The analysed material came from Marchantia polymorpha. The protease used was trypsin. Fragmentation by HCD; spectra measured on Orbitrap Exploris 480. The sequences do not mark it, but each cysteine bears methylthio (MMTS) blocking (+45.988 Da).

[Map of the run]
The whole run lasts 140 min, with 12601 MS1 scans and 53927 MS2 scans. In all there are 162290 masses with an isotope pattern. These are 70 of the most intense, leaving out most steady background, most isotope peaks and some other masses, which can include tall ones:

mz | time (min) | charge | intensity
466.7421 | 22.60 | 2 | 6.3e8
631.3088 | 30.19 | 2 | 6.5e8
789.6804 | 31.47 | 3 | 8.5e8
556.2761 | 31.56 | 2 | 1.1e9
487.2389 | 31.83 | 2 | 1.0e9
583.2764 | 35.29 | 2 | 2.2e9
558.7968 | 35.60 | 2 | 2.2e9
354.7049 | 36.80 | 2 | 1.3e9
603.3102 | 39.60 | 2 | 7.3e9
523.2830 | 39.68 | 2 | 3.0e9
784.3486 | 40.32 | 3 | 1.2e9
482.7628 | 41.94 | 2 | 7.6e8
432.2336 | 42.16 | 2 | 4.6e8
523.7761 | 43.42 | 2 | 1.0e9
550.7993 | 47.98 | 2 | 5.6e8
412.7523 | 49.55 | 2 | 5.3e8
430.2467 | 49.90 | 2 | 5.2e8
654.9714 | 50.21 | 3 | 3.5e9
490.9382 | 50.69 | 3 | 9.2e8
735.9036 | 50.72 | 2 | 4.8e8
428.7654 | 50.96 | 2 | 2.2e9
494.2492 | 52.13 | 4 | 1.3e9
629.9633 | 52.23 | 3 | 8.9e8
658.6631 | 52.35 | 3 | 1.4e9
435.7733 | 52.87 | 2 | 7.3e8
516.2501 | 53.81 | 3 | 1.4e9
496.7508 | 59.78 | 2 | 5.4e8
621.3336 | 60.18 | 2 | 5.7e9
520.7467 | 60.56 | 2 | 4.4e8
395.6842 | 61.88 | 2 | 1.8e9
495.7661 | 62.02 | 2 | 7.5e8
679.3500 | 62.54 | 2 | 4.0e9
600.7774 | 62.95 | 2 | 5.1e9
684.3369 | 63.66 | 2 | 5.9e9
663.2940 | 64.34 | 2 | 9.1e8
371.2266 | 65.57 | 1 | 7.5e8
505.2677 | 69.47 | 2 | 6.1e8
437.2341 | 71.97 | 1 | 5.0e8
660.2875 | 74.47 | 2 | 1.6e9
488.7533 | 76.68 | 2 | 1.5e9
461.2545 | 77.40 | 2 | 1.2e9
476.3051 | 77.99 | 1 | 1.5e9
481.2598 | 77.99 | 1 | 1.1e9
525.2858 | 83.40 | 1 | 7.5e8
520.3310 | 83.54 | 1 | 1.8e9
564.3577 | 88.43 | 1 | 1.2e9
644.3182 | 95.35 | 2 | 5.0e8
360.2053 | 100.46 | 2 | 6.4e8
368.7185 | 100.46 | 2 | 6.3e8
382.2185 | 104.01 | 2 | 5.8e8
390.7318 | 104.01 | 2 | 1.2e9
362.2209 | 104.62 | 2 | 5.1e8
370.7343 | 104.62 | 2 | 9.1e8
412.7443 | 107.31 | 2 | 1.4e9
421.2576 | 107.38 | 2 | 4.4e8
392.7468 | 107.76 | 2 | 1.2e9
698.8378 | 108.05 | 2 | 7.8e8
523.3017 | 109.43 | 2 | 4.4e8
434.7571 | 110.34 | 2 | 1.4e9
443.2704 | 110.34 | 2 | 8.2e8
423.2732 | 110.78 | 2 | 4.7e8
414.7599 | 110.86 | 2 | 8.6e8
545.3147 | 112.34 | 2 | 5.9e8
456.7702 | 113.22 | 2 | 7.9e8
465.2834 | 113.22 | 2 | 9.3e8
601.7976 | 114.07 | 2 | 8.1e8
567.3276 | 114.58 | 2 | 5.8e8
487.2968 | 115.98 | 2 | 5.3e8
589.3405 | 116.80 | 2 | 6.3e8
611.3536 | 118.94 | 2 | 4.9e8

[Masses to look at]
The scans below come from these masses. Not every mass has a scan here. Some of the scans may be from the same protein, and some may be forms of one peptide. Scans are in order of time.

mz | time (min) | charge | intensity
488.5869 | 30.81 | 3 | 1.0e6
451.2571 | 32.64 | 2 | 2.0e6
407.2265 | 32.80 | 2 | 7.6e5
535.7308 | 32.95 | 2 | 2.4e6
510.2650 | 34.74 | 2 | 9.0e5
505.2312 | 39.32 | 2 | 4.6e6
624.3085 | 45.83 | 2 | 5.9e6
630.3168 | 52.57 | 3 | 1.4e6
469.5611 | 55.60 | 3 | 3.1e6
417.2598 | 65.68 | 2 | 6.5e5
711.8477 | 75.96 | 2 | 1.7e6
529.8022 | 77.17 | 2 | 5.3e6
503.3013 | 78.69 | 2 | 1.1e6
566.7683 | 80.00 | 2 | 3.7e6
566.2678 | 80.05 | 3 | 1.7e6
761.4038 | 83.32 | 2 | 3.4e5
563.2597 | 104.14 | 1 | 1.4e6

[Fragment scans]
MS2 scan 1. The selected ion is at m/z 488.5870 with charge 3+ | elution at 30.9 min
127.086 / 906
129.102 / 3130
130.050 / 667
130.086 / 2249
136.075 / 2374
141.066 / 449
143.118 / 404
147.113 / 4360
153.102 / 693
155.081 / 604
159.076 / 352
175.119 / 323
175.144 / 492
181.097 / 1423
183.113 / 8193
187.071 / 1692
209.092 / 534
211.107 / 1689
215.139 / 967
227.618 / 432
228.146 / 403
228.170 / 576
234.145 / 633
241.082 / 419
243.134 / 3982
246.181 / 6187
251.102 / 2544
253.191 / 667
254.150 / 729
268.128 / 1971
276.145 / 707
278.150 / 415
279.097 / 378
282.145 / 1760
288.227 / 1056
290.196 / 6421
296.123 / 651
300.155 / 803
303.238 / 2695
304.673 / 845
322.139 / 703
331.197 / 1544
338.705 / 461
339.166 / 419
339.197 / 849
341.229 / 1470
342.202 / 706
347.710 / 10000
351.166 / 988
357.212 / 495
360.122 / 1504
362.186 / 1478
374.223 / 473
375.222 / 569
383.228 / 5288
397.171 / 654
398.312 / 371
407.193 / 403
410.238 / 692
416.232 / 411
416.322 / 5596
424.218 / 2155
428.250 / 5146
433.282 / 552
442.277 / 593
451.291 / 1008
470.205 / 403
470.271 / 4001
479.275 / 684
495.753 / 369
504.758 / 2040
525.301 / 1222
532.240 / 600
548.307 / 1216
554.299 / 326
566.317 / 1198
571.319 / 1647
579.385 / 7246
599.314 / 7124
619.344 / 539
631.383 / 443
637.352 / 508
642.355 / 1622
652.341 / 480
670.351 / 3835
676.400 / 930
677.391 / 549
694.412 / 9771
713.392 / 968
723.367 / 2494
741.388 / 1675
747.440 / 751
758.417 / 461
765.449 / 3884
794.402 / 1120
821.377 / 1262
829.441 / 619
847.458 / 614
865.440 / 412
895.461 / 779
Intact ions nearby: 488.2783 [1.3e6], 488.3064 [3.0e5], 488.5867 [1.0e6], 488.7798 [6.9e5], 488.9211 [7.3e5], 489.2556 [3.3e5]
Matches:
#1 RALEEAADT[-18.0106]PPPSK, 0.65
#2 RALEEAAD[-18.0106]TPPPSK, 0.20
Ions assigned for the first candidate:
147.113	y1
234.145	y2
331.197	y3
428.250	y4
525.301	y5
304.673	y6++
723.367	y7
362.186	y7++
794.402	y8
865.440	y9
228.146	b2
341.229	b3
470.271	b4
599.314	b5
670.351	b6
741.388	b7
129.102	y1-H2O
130.086	y1-NH3
410.238	y4-H2O
254.150	y5-H2O++
424.218	y9-H2O++
652.341	b6-H2O
442.277	a4
571.319	a5
642.355	a6
713.392	a7
278.150	int(T[-18.0106]PP)
282.145	int(PPS)
296.123	int(DT[-18.0106]P)

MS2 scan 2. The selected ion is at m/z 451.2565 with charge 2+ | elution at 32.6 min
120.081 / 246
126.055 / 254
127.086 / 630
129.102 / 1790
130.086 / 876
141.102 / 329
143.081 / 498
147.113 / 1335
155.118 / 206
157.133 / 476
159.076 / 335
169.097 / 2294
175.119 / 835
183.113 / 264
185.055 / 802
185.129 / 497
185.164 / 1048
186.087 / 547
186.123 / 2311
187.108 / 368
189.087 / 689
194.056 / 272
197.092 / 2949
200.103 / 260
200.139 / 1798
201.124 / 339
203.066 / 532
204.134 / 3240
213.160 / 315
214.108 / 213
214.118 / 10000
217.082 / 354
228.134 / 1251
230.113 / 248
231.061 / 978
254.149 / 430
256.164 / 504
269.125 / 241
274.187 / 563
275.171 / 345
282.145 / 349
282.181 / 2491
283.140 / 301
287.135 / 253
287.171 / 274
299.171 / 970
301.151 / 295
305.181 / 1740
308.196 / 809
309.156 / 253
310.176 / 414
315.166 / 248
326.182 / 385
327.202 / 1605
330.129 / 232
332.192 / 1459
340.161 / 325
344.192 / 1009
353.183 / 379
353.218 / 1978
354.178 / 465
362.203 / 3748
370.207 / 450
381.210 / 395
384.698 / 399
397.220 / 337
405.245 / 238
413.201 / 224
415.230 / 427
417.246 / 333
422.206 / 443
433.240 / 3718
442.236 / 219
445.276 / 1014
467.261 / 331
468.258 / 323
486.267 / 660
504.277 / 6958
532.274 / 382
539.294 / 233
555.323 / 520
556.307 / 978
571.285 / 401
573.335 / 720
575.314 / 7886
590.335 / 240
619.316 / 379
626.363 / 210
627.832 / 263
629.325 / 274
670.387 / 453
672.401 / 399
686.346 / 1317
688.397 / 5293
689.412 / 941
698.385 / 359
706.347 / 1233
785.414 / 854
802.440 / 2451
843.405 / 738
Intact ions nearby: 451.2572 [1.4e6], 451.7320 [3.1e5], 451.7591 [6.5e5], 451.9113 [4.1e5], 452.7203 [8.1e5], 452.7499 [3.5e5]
Matches:
#1 VNLAAAGTGK, 0.99
Ions assigned:
147.113	y1
204.134	y2
305.181	y3
362.203	y4
433.240	y5
504.277	y6
575.314	y7
688.397	y8
802.440	y9
214.118	b2
327.202	b3
698.385	b8
129.102	y1-H2O
130.086	y1-NH3
187.108	y2-NH3
287.171	y3-H2O
344.192	y4-H2O
415.230	y5-H2O
486.267	y6-H2O
670.387	y8-H2O
785.414	y9-NH3
197.092	b2-NH3
310.176	b3-NH3
381.210	b4-NH3
186.123	a2
143.081	int(AA)
157.133	int(LA-CO)
159.076	int(GT)
185.129	int(LA)
200.103	int(AAG)
200.139	int(NL-CO)
228.134	int(NL)
230.113	int(AGT)
256.164	int(LAA)
287.135	int(AGTG)
299.171	int(NLA)
301.151	int(AAGT)
370.207	int(NLAA)

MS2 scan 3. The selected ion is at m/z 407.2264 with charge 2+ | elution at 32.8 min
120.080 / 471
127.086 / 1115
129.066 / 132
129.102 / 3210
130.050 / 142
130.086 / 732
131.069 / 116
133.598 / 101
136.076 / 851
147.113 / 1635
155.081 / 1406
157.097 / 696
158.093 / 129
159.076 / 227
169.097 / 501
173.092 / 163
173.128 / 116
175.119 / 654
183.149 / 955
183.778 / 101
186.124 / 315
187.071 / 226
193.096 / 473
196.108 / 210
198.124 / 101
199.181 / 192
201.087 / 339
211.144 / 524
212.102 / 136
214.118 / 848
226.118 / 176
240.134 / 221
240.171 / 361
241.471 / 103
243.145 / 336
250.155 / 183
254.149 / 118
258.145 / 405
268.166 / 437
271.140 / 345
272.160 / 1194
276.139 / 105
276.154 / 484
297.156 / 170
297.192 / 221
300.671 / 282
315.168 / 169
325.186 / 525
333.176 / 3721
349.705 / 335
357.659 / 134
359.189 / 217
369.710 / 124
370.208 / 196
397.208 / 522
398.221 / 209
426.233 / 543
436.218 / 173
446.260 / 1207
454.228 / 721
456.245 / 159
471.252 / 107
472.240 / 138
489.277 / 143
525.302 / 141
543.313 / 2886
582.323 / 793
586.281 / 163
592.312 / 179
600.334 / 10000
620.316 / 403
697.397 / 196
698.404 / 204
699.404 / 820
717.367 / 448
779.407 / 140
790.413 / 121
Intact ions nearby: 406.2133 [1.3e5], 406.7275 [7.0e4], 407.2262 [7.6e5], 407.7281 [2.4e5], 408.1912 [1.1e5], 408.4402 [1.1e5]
Matches:
#1 GGVGPIGEK, 0.99
Ions assigned:
147.113	y1
276.154	y2
333.176	y3
446.260	y4
543.313	y5
272.160	y5++
600.334	y6
300.671	y6++
699.404	y7
214.118	b3
271.140	b4
129.102	y1-H2O
130.086	y1-NH3
258.145	y2-H2O
315.168	y3-H2O
525.302	y5-H2O
582.323	y6-H2O
369.710	y8-H2O++
196.108	b3-H2O
186.124	a3
243.145	a4
398.221	prec-H2O++
127.086	int(GP-CO)
155.081	int(GP)
157.097	int(GV)
159.076	int(GE-CO)
183.149	int(PI-CO)
187.071	int(GE)
211.144	int(PI)
254.149	int(VGP)
268.166	int(GPI)
325.186	int(GPIG)
397.208	int(PIGE)

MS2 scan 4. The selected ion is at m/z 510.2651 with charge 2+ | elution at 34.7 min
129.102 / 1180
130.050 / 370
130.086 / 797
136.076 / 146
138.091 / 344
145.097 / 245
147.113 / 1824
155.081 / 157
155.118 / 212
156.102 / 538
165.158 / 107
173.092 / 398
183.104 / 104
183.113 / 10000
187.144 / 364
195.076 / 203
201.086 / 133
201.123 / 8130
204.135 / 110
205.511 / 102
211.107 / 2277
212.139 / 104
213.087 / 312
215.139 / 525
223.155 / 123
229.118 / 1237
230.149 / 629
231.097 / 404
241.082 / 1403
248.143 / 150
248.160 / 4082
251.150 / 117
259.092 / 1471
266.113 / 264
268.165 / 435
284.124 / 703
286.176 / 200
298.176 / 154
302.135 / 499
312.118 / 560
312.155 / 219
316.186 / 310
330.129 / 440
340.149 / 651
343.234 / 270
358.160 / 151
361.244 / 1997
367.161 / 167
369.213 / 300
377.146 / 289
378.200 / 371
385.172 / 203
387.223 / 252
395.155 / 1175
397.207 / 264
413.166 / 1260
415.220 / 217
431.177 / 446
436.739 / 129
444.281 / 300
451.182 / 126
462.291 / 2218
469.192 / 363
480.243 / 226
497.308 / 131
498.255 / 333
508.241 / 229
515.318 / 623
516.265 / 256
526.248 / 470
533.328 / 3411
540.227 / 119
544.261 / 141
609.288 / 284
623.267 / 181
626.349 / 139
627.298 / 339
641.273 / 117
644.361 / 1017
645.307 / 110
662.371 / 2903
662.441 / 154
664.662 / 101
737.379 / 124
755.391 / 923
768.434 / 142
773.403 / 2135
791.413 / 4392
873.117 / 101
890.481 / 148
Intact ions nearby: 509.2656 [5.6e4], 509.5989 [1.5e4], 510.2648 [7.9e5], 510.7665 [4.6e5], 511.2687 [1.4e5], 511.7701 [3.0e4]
Matches:
#1 EVEEATLTK, 0.99
Ions assigned:
147.113	y1
248.160	y2
361.244	y3
462.291	y4
533.328	y5
662.371	y6
791.413	y7
890.481	y8
229.118	b2
358.160	b3
129.102	y1-H2O
130.086	y1-NH3
230.149	y2-H2O
343.234	y3-H2O
444.281	y4-H2O
515.318	y5-H2O
644.361	y6-H2O
773.403	y7-H2O
436.739	y8-H2O++
211.107	b2-H2O
340.149	b3-H2O
469.192	b4-H2O
540.227	b5-H2O
641.273	b6-H2O
201.123	a2
145.097	int(AT-CO)
155.081	int(AT-H2O)
173.092	int(AT)
187.144	int(TL-CO)
201.086	int(EA)
215.139	int(TL)
231.097	int(EE-CO)
241.082	int(EE-H2O)
259.092	int(EE)
268.165	int(ATL-H2O)
284.124	int(EAT-H2O)
286.176	int(ATL)
298.176	int(TLT-H2O)
302.135	int(EAT)
312.118	int(EEA-H2O)
316.186	int(TLT)
330.129	int(EEA)
387.223	int(ATLT)
415.220	int(EATL)
431.177	int(EEAT)

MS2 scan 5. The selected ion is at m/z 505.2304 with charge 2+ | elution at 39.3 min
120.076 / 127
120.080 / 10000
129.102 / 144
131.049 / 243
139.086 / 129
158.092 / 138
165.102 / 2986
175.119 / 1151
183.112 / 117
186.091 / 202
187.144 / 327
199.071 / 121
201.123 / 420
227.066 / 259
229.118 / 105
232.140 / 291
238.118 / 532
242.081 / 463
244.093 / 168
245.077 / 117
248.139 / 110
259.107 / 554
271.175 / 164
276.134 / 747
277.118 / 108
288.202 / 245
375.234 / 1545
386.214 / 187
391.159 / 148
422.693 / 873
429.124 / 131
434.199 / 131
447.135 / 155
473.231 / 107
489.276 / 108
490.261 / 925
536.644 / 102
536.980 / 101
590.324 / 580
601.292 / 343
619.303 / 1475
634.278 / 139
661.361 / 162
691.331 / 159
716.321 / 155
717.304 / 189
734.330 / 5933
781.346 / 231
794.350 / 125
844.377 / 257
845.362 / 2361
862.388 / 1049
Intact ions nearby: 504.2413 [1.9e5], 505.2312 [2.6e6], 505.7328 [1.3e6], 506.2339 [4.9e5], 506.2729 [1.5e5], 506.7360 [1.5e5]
Matches:
#1 FQDEDSIR, 0.99
Ions assigned:
175.119	y1
288.202	y2
375.234	y3
490.261	y4
619.303	y5
734.330	y6
862.388	y7
276.134	b2
391.159	b3
158.092	y1-NH3
271.175	y2-NH3
473.231	y4-NH3
601.292	y5-H2O
716.321	y6-H2O
717.304	y6-NH3
844.377	y7-H2O
845.362	y7-NH3
422.693	y7-H2O++
259.107	b2-NH3
248.139	a2
183.112	int(SI-H2O)
201.123	int(SI)
227.066	int(DE-H2O)
244.093	int(QD)
245.077	int(DE)
447.135	int(DEDS)
120.080	imm F

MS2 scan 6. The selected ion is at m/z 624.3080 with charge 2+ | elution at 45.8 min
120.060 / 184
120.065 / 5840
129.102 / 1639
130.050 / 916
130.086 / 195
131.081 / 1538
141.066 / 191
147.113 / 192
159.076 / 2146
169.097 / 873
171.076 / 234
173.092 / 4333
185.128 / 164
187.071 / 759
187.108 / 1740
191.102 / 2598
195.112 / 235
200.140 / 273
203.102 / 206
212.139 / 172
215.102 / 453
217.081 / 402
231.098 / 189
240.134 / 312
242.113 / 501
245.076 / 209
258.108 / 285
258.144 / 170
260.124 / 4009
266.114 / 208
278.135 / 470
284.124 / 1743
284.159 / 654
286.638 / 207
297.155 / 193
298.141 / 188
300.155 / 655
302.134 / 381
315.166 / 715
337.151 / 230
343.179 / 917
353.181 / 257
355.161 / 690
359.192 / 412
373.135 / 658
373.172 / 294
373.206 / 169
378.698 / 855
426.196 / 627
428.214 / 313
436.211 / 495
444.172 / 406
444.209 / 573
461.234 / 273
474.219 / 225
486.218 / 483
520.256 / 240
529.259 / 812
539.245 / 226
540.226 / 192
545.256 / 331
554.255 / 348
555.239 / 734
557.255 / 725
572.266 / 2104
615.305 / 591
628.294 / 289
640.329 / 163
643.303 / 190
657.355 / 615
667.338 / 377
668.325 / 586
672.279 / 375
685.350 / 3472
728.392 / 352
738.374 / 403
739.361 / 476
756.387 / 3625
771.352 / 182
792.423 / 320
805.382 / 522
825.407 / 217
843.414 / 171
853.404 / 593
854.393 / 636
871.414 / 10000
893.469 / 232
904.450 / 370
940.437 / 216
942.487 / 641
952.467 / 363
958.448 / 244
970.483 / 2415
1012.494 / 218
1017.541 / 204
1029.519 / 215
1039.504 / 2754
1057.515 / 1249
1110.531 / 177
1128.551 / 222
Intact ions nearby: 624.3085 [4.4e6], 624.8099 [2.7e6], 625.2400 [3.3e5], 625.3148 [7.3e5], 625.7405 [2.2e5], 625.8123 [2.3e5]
Matches:
#1 KADEQLADVSAT, 0.99
Ions assigned:
120.065	y1
191.102	y2
278.135	y3
200.140	b2
315.166	b3
444.209	b4
572.266	b5
685.350	b6
343.179	b6++
756.387	b7
378.698	b7++
871.414	b8
436.211	b8++
970.483	b9
1057.515	b10
529.259	b10++
1128.551	b11
173.092	y2-H2O
260.124	y3-H2O
359.192	y4-H2O
474.219	y5-H2O
545.256	y6-H2O
297.155	b3-H2O
298.141	b3-NH3
426.196	b4-H2O
554.255	b5-H2O
555.239	b5-NH3
667.338	b6-H2O
668.325	b6-NH3
738.374	b7-H2O
739.361	b7-NH3
853.404	b8-H2O
854.393	b8-NH3
952.467	b9-H2O
1039.504	b10-H2O
520.256	b10-H2O++
657.355	a6
728.392	a7
843.414	a8
942.487	a9
1029.519	a10
615.305	prec-H2O++
131.081	int(SA-CO)
141.066	int(SA-H2O)
159.076	int(SA)
169.097	int(VS-H2O)
185.128	int(LA)
187.071	int(AD)
187.108	int(VS)
215.102	int(DV)
217.081	int(DE-CO)
240.134	int(VSA-H2O)
245.076	int(DE)
258.108	int(EQ)
258.144	int(VSA)
284.124	int(DVS-H2O)
300.155	int(LAD)
302.134	int(DVS)
373.135	int(DEQ)
373.172	int(ADVS)
428.214	int(QLAD)
444.172	int(ADEQ)
486.218	int(DEQL)

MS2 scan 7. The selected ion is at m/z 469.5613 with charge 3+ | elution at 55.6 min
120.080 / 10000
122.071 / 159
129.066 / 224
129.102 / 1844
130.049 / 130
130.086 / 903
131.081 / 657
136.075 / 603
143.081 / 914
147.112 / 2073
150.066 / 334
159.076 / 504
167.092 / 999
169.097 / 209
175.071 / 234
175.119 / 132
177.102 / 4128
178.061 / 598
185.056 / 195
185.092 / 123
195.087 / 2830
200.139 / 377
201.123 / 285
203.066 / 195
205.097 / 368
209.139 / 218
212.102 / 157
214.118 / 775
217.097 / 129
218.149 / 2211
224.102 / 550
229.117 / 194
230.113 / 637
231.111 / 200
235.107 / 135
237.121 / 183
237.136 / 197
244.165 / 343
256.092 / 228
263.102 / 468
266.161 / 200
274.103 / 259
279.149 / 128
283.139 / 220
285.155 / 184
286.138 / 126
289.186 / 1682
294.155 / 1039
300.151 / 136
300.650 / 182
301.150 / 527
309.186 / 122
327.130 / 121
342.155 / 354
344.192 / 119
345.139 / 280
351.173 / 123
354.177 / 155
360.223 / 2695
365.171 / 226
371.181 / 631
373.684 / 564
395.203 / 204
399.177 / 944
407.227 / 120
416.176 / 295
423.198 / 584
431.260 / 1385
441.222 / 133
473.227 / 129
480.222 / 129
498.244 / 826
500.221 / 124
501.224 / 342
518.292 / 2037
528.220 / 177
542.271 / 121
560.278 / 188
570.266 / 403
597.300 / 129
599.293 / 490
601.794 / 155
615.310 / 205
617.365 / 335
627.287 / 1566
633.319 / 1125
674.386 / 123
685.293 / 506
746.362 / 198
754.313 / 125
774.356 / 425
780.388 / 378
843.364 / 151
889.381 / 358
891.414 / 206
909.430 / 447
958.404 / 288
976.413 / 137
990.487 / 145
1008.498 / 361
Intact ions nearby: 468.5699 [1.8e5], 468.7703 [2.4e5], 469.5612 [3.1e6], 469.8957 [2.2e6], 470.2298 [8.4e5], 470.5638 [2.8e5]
Matches:
#1 GFGHVEFDSAAAAK, 0.99
Ions assigned:
147.112	y1
218.149	y2
289.186	y3
360.223	y4
431.260	y5
518.292	y6
633.319	y7
780.388	y8
909.430	y9
1008.498	y10
601.794	y12++
205.097	b2
399.177	b4
498.244	b5
627.287	b6
774.356	b7
889.381	b8
976.413	b9
129.102	y1-H2O
130.086	y1-NH3
200.139	y2-H2O
201.123	y2-NH3
615.310	y7-H2O
891.414	y9-H2O
990.487	y10-H2O
958.404	b9-H2O
177.102	a2
371.181	a4
599.293	a6
746.362	a7
131.081	int(SA-CO)
143.081	int(AA)
159.076	int(SA)
167.092	int(GH-CO)
175.071	int(DS-CO)
185.056	int(DS-H2O)
195.087	int(GH)
203.066	int(DS)
209.139	int(HV-CO)
212.102	int(SAA-H2O)
214.118	int(AAA)
229.117	int(VE)
230.113	int(SAA)
235.107	int(FD-CO)
237.136	int(HV)
256.092	int(DSA-H2O)
263.102	int(FD)
274.103	int(DSA)
285.155	int(AAAA)
294.155	int(GHV)
301.150	int(SAAA)
342.155	int(FGH)
345.139	int(DSAA)
423.198	int(GHVE)
441.222	int(FGHV)
120.080	imm F

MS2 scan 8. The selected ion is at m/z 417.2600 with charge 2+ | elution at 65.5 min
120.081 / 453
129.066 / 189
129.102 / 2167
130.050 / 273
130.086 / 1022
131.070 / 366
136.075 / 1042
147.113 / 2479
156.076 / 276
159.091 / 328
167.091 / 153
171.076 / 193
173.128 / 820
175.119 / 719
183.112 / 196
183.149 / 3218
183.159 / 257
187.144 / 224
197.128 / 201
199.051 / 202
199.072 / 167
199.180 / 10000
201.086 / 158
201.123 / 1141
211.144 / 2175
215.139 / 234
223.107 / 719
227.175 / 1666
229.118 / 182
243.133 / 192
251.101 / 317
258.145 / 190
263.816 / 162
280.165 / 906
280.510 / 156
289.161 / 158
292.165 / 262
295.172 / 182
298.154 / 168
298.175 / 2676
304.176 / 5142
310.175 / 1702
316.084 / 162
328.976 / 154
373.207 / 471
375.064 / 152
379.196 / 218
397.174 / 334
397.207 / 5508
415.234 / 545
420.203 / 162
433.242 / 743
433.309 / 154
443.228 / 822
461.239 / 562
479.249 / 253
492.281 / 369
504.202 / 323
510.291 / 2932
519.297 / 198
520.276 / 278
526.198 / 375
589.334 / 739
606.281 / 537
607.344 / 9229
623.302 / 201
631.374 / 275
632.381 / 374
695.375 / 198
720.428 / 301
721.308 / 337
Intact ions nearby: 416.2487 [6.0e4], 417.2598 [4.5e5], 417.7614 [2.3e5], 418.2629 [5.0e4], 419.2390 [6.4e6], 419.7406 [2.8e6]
Matches:
#1 LLPLSYK, 0.99
Ions assigned:
147.113	y1
310.175	y2
397.207	y3
510.291	y4
607.344	y5
304.176	y5++
720.428	y6
227.175	b2
129.102	y1-H2O
130.086	y1-NH3
292.165	y2-H2O
379.196	y3-H2O
492.281	y4-H2O
589.334	y5-H2O
295.172	y5-H2O++
199.180	a2
173.128	int(LS-CO)
183.112	int(LS-H2O)
183.149	int(LP-CO)
201.123	int(LS)
211.144	int(LP)
223.107	int(SY-CO)
251.101	int(SY)
280.165	int(PLS-H2O)
298.175	int(PLS)
461.239	int(PLSY)
136.075	imm Y

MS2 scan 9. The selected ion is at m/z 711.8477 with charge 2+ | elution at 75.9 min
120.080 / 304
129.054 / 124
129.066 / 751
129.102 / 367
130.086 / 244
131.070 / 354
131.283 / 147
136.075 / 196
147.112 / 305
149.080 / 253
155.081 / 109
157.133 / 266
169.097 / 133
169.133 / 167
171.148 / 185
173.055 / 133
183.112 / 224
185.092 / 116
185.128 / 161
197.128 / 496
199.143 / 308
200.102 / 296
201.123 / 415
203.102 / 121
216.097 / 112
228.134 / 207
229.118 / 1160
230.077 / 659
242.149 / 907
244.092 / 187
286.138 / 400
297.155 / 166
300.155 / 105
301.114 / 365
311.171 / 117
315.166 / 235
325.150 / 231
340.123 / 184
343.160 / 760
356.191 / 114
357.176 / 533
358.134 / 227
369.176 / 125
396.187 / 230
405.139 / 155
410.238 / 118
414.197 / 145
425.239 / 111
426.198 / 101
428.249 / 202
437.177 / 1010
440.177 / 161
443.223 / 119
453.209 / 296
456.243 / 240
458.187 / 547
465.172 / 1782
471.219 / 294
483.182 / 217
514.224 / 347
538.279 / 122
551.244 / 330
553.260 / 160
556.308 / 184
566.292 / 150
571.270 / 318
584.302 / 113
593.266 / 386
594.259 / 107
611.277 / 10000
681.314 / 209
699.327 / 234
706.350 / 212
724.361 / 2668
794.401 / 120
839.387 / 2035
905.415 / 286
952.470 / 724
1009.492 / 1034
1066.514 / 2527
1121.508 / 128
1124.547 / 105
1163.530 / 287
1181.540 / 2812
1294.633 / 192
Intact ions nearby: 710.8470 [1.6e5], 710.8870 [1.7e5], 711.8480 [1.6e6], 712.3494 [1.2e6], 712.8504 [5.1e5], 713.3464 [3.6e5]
Matches:
#1 GALDGGLDIPHSDR, 0.99
Ions assigned:
724.361	y6
839.387	y7
952.470	y8
1009.492	y9
1066.514	y10
1181.540	y11
1294.633	y12
129.066	b2
242.149	b3
357.176	b4
414.197	b5
471.219	b6
584.302	b7
699.327	b8
594.259	y5-NH3
706.350	y6-H2O
1163.530	y11-H2O
396.187	b5-H2O
453.209	b6-H2O
566.292	b7-H2O
681.314	b8-H2O
794.401	b9-H2O
443.223	a6
556.308	a7
228.134	int(GGL)
230.077	int(DGG)
286.138	int(LDG)
300.155	int(ALD)
340.123	int(HSD)
343.160	int(LDGG)
437.177	int(PHSD)

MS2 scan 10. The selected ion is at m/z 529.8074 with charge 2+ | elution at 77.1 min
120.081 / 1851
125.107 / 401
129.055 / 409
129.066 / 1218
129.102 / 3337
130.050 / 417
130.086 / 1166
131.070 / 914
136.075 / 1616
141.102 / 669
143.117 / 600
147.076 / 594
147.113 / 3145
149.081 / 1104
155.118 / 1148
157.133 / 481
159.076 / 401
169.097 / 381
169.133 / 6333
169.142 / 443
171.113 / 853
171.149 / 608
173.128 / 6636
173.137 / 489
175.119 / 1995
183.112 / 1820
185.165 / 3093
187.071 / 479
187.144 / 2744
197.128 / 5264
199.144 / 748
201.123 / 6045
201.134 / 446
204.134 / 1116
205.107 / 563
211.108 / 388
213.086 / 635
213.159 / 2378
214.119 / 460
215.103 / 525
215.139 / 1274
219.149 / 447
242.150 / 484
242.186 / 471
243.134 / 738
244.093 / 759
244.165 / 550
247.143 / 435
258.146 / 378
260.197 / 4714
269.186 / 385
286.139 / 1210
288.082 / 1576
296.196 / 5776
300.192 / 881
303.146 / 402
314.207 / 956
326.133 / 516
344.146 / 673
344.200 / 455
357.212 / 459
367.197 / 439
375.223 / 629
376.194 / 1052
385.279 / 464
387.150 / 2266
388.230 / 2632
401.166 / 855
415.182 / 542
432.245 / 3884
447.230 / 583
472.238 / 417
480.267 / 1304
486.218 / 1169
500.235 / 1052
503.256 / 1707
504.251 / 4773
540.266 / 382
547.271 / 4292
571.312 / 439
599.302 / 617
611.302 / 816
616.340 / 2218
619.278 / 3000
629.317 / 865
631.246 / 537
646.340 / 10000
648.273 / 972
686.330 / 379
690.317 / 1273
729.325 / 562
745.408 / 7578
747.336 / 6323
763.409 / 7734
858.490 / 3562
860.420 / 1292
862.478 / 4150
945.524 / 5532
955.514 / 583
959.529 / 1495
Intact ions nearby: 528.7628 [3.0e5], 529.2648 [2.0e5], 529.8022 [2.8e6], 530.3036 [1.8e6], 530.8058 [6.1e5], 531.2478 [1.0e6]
Matches:
#1 LSLVVDGDLK, 0.99
Ions assigned:
147.113	y1
260.197	y2
375.223	y3
432.245	y4
547.271	y5
646.340	y6
745.408	y7
858.490	y8
945.524	y9
201.123	b2
314.207	b3
129.102	y1-H2O
130.086	y1-NH3
242.186	y2-H2O
357.212	y3-H2O
629.317	y6-NH3
183.112	b2-H2O
296.196	b3-H2O
173.128	a2
286.139	int(GDL)
288.082	int(DGD)
300.192	int(SLV)
387.150	int(VDGD)
401.166	int(DGDL)
Likely interfering peptide: TLEVDAVIGADGANSR (3+), giving y1 175.119, b2 215.139, y3 376.194, y4 447.230, y5 504.251, y6 619.278, y7 690.317, y8 747.336, y9 860.420

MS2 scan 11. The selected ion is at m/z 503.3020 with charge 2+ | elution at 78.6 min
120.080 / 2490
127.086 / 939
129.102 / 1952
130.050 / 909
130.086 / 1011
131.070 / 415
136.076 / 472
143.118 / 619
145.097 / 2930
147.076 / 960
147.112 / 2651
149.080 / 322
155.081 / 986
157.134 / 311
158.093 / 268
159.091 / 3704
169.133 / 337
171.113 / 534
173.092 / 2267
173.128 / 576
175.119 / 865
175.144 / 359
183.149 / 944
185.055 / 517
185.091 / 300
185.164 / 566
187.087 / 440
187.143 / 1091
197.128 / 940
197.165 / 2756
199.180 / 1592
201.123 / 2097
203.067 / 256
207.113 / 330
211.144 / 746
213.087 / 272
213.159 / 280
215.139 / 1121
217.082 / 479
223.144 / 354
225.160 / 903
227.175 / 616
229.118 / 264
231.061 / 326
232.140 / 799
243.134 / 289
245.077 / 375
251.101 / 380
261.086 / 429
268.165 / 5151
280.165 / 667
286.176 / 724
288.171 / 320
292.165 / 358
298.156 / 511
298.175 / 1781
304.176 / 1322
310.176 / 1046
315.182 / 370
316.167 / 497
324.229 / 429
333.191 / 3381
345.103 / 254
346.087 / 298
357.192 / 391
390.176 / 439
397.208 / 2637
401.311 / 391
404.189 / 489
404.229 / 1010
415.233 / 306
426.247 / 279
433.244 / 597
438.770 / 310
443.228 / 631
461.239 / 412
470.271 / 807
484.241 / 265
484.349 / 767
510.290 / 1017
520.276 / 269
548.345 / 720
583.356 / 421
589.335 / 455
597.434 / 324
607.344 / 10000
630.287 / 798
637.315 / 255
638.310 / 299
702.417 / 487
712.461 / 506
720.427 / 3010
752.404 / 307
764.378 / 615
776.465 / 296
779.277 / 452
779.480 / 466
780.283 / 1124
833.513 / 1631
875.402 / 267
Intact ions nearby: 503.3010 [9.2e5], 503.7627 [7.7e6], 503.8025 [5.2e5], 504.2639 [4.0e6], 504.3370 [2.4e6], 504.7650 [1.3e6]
Compared with scan 8, this peptide measures about 172.08 Da heavier. Recurring here: scan 8's y1, y2, y3, y4, y5, y5++ and y6.
Matches:
#1 ATLLPLSYK, 0.99
Ions assigned:
147.112	y1
310.176	y2
397.208	y3
510.290	y4
607.344	y5
304.176	y5++
720.427	y6
833.513	y7
173.092	b2
286.176	b3
129.102	y1-H2O
130.086	y1-NH3
292.165	y2-H2O
589.335	y5-H2O
702.417	y6-H2O
155.081	b2-H2O
268.165	b3-H2O
145.097	a2
280.165	int(PLS-H2O)
298.175	int(PLS)
324.229	int(LLP)
461.239	int(PLSY)
136.076	imm Y

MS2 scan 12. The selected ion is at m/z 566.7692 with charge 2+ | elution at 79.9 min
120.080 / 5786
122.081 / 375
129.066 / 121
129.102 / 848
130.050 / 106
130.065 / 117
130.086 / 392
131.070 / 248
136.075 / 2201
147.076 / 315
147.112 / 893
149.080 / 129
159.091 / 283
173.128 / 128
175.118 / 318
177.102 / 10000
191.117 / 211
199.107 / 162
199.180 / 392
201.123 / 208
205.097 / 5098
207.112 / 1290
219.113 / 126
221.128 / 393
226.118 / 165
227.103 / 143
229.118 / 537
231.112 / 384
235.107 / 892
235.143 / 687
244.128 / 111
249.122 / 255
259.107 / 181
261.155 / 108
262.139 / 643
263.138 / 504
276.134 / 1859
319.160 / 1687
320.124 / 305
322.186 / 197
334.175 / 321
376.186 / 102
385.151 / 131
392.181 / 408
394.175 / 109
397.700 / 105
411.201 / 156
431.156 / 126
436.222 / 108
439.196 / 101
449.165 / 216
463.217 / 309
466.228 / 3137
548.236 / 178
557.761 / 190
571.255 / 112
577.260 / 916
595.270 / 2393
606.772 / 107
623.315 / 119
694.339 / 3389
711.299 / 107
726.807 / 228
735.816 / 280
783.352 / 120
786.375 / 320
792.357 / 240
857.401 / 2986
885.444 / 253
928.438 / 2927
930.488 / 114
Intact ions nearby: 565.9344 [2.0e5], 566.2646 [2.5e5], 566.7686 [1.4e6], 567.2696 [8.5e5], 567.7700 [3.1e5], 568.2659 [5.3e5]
Matches:
#1 GFAYVEFGDK, 0.99
Ions assigned:
147.112	y1
262.139	y2
319.160	y3
466.228	y4
595.270	y5
694.339	y6
857.401	y7
928.438	y8
205.097	b2
276.134	b3
439.196	b4
129.102	y1-H2O
130.086	y1-NH3
244.128	y2-H2O
577.260	y5-H2O
177.102	a2
411.201	a4
557.761	prec-H2O++
191.117	int(FA-CO)
201.123	int(VE-CO)
207.112	int(AY-CO)
219.113	int(FA)
229.118	int(VE)
235.107	int(AY)
235.143	int(YV-CO)
263.138	int(YV)
320.124	int(FGD)
334.175	int(AYV)
376.186	int(VEF)
392.181	int(YVE)
449.165	int(EFGD)
463.217	int(AYVE)
120.080	imm F
136.075	imm Y

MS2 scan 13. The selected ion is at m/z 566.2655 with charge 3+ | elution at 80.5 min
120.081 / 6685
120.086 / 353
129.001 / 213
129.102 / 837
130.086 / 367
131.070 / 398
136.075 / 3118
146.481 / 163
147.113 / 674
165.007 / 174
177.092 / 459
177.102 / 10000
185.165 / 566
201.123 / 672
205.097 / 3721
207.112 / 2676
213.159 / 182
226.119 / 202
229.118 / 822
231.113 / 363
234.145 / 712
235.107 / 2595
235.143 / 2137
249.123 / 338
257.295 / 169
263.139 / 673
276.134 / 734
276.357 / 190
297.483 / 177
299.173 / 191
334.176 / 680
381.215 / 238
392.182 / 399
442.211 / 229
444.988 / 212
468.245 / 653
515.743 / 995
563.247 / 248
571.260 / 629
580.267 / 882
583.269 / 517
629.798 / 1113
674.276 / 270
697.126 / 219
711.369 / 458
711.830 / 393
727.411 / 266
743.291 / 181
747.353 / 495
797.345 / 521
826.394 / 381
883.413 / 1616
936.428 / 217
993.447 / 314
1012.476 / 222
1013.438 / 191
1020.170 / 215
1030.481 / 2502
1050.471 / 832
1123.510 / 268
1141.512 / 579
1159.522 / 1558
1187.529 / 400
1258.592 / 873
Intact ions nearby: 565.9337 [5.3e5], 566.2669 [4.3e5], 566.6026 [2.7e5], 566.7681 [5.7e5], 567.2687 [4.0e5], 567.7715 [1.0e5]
Compared with scan 12, this peptide measures about 564.25 Da heavier. Recurring here: scan 12's b2, b3 and y1. Moved by the same mass: scan 12's y2 to 826.394 (y7 here), y3 to 883.413 (y8 here), y4 to 1030.481 (y9 here), y5 to 1159.522 (y10 here), y6 to 1258.592 (y11 here).
Matches:
#1 GFAYVEFGDKDSFSK, 0.99
Ions assigned:
147.113	y1
234.145	y2
381.215	y3
468.245	y4
583.269	y5
711.369	y6
826.394	y7
883.413	y8
442.211	y8++
1030.481	y9
515.743	y9++
1159.522	y10
580.267	y10++
1258.592	y11
629.798	y11++
205.097	b2
276.134	b3
129.102	y1-H2O
130.086	y1-NH3
1012.476	y9-H2O
1141.512	y10-H2O
571.260	y10-H2O++
177.102	a2
201.123	int(VE-CO)
207.112	int(AY-CO)
229.118	int(VE)
235.107	int(AY)
235.143	int(YV-CO)
263.139	int(YV)
334.176	int(AYV)
392.182	int(YVE)
120.081	imm F
136.075	imm Y

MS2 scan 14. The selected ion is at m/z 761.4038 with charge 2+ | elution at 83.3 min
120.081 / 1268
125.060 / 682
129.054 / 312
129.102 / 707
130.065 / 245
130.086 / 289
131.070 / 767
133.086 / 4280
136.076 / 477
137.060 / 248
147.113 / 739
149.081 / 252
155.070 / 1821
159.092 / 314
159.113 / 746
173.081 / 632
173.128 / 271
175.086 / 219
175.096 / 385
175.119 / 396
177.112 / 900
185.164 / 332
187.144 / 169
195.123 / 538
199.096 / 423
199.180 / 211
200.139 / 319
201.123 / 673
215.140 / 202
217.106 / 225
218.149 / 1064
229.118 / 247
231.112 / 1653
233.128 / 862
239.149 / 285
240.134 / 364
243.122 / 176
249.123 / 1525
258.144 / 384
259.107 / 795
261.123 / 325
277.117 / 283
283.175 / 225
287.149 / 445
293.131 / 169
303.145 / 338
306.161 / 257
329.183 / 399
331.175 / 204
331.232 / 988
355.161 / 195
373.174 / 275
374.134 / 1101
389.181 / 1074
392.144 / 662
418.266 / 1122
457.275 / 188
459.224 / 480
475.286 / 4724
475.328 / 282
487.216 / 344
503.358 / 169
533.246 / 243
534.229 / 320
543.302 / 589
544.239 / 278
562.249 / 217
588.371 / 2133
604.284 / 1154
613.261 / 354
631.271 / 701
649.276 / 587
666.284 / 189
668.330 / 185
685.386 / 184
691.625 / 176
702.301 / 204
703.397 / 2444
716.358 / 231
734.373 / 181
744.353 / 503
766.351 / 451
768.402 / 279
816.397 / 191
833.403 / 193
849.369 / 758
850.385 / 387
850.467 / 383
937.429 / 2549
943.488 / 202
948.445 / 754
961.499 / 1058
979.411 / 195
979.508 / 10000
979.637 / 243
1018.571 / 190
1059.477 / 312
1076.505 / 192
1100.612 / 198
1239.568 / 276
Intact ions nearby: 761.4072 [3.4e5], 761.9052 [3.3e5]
Matches: none found

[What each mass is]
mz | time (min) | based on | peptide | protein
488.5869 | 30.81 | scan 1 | RALEEAADT[-18.0106]PPPSK (site uncertain) | RRM domain-containing protein (A0A176VZS7)
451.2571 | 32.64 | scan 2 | VNLAAAGTGK | RRM domain-containing protein (A0A176VZS7)
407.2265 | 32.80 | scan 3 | GGVGPIGEK | Gelsolin-like domain-containing protein (A0AAF6BXV9)
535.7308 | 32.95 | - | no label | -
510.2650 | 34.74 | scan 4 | EVEEATLTK | Gelsolin-like domain-containing protein (A0AAF6BXV9)
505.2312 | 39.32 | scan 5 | FQDEDSIR | RRM domain-containing protein (A0A176VZS7)
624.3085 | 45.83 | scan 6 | KADEQLADVSAT | Ribosomal protein L13a (A0A176VC95)
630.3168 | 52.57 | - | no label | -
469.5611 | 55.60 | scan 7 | GFGHVEFDSAAAAK | RRM domain-containing protein (A0A176VZS7)
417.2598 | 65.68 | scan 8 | LLPLSYK | Ribosomal protein L13a (A0A176VC95)
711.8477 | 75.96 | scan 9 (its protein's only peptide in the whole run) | GALDGGLDIPHSDR | Large ribosomal subunit protein uL18 C-terminal eukaryotes domain-containing protein (A0A176WKL6) (rests on one peptide)
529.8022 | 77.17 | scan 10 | LSLVVDGDLK | Gelsolin-like domain-containing protein (A0AAF6BXV9)
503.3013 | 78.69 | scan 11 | ATLLPLSYK | Ribosomal protein L13a (A0A176VC95)
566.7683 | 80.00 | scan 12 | GFAYVEFGDK | RRM domain-containing protein (A0A176VZS7)
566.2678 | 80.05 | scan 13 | GFAYVEFGDKDSFSK | RRM domain-containing protein (A0A176VZS7)
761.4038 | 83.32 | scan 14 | no label | -
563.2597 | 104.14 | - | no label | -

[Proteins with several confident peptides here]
- Scans 1, 2, 5, 7, 12 and 13: 6 peptides of RRM domain-containing protein (AXG93_3040s1150, A0A176VZS7). These scans cover residues 28-41, 340-353, 417-424, 453-467 and 555-564 of its 570 residues.
- Scans 3, 4 and 10: 3 peptides of Gelsolin-like domain-containing protein (Mp_7g09750, A0AAF6BXV9). These scans cover residues 228-236 and 247-265 of its 343 residues.
- Scans 6, 8 and 11: 3 peptides of Ribosomal protein L13a (AXG93_406s1550, A0A176VC95). These scans cover residues 189-207 of its 212 residues.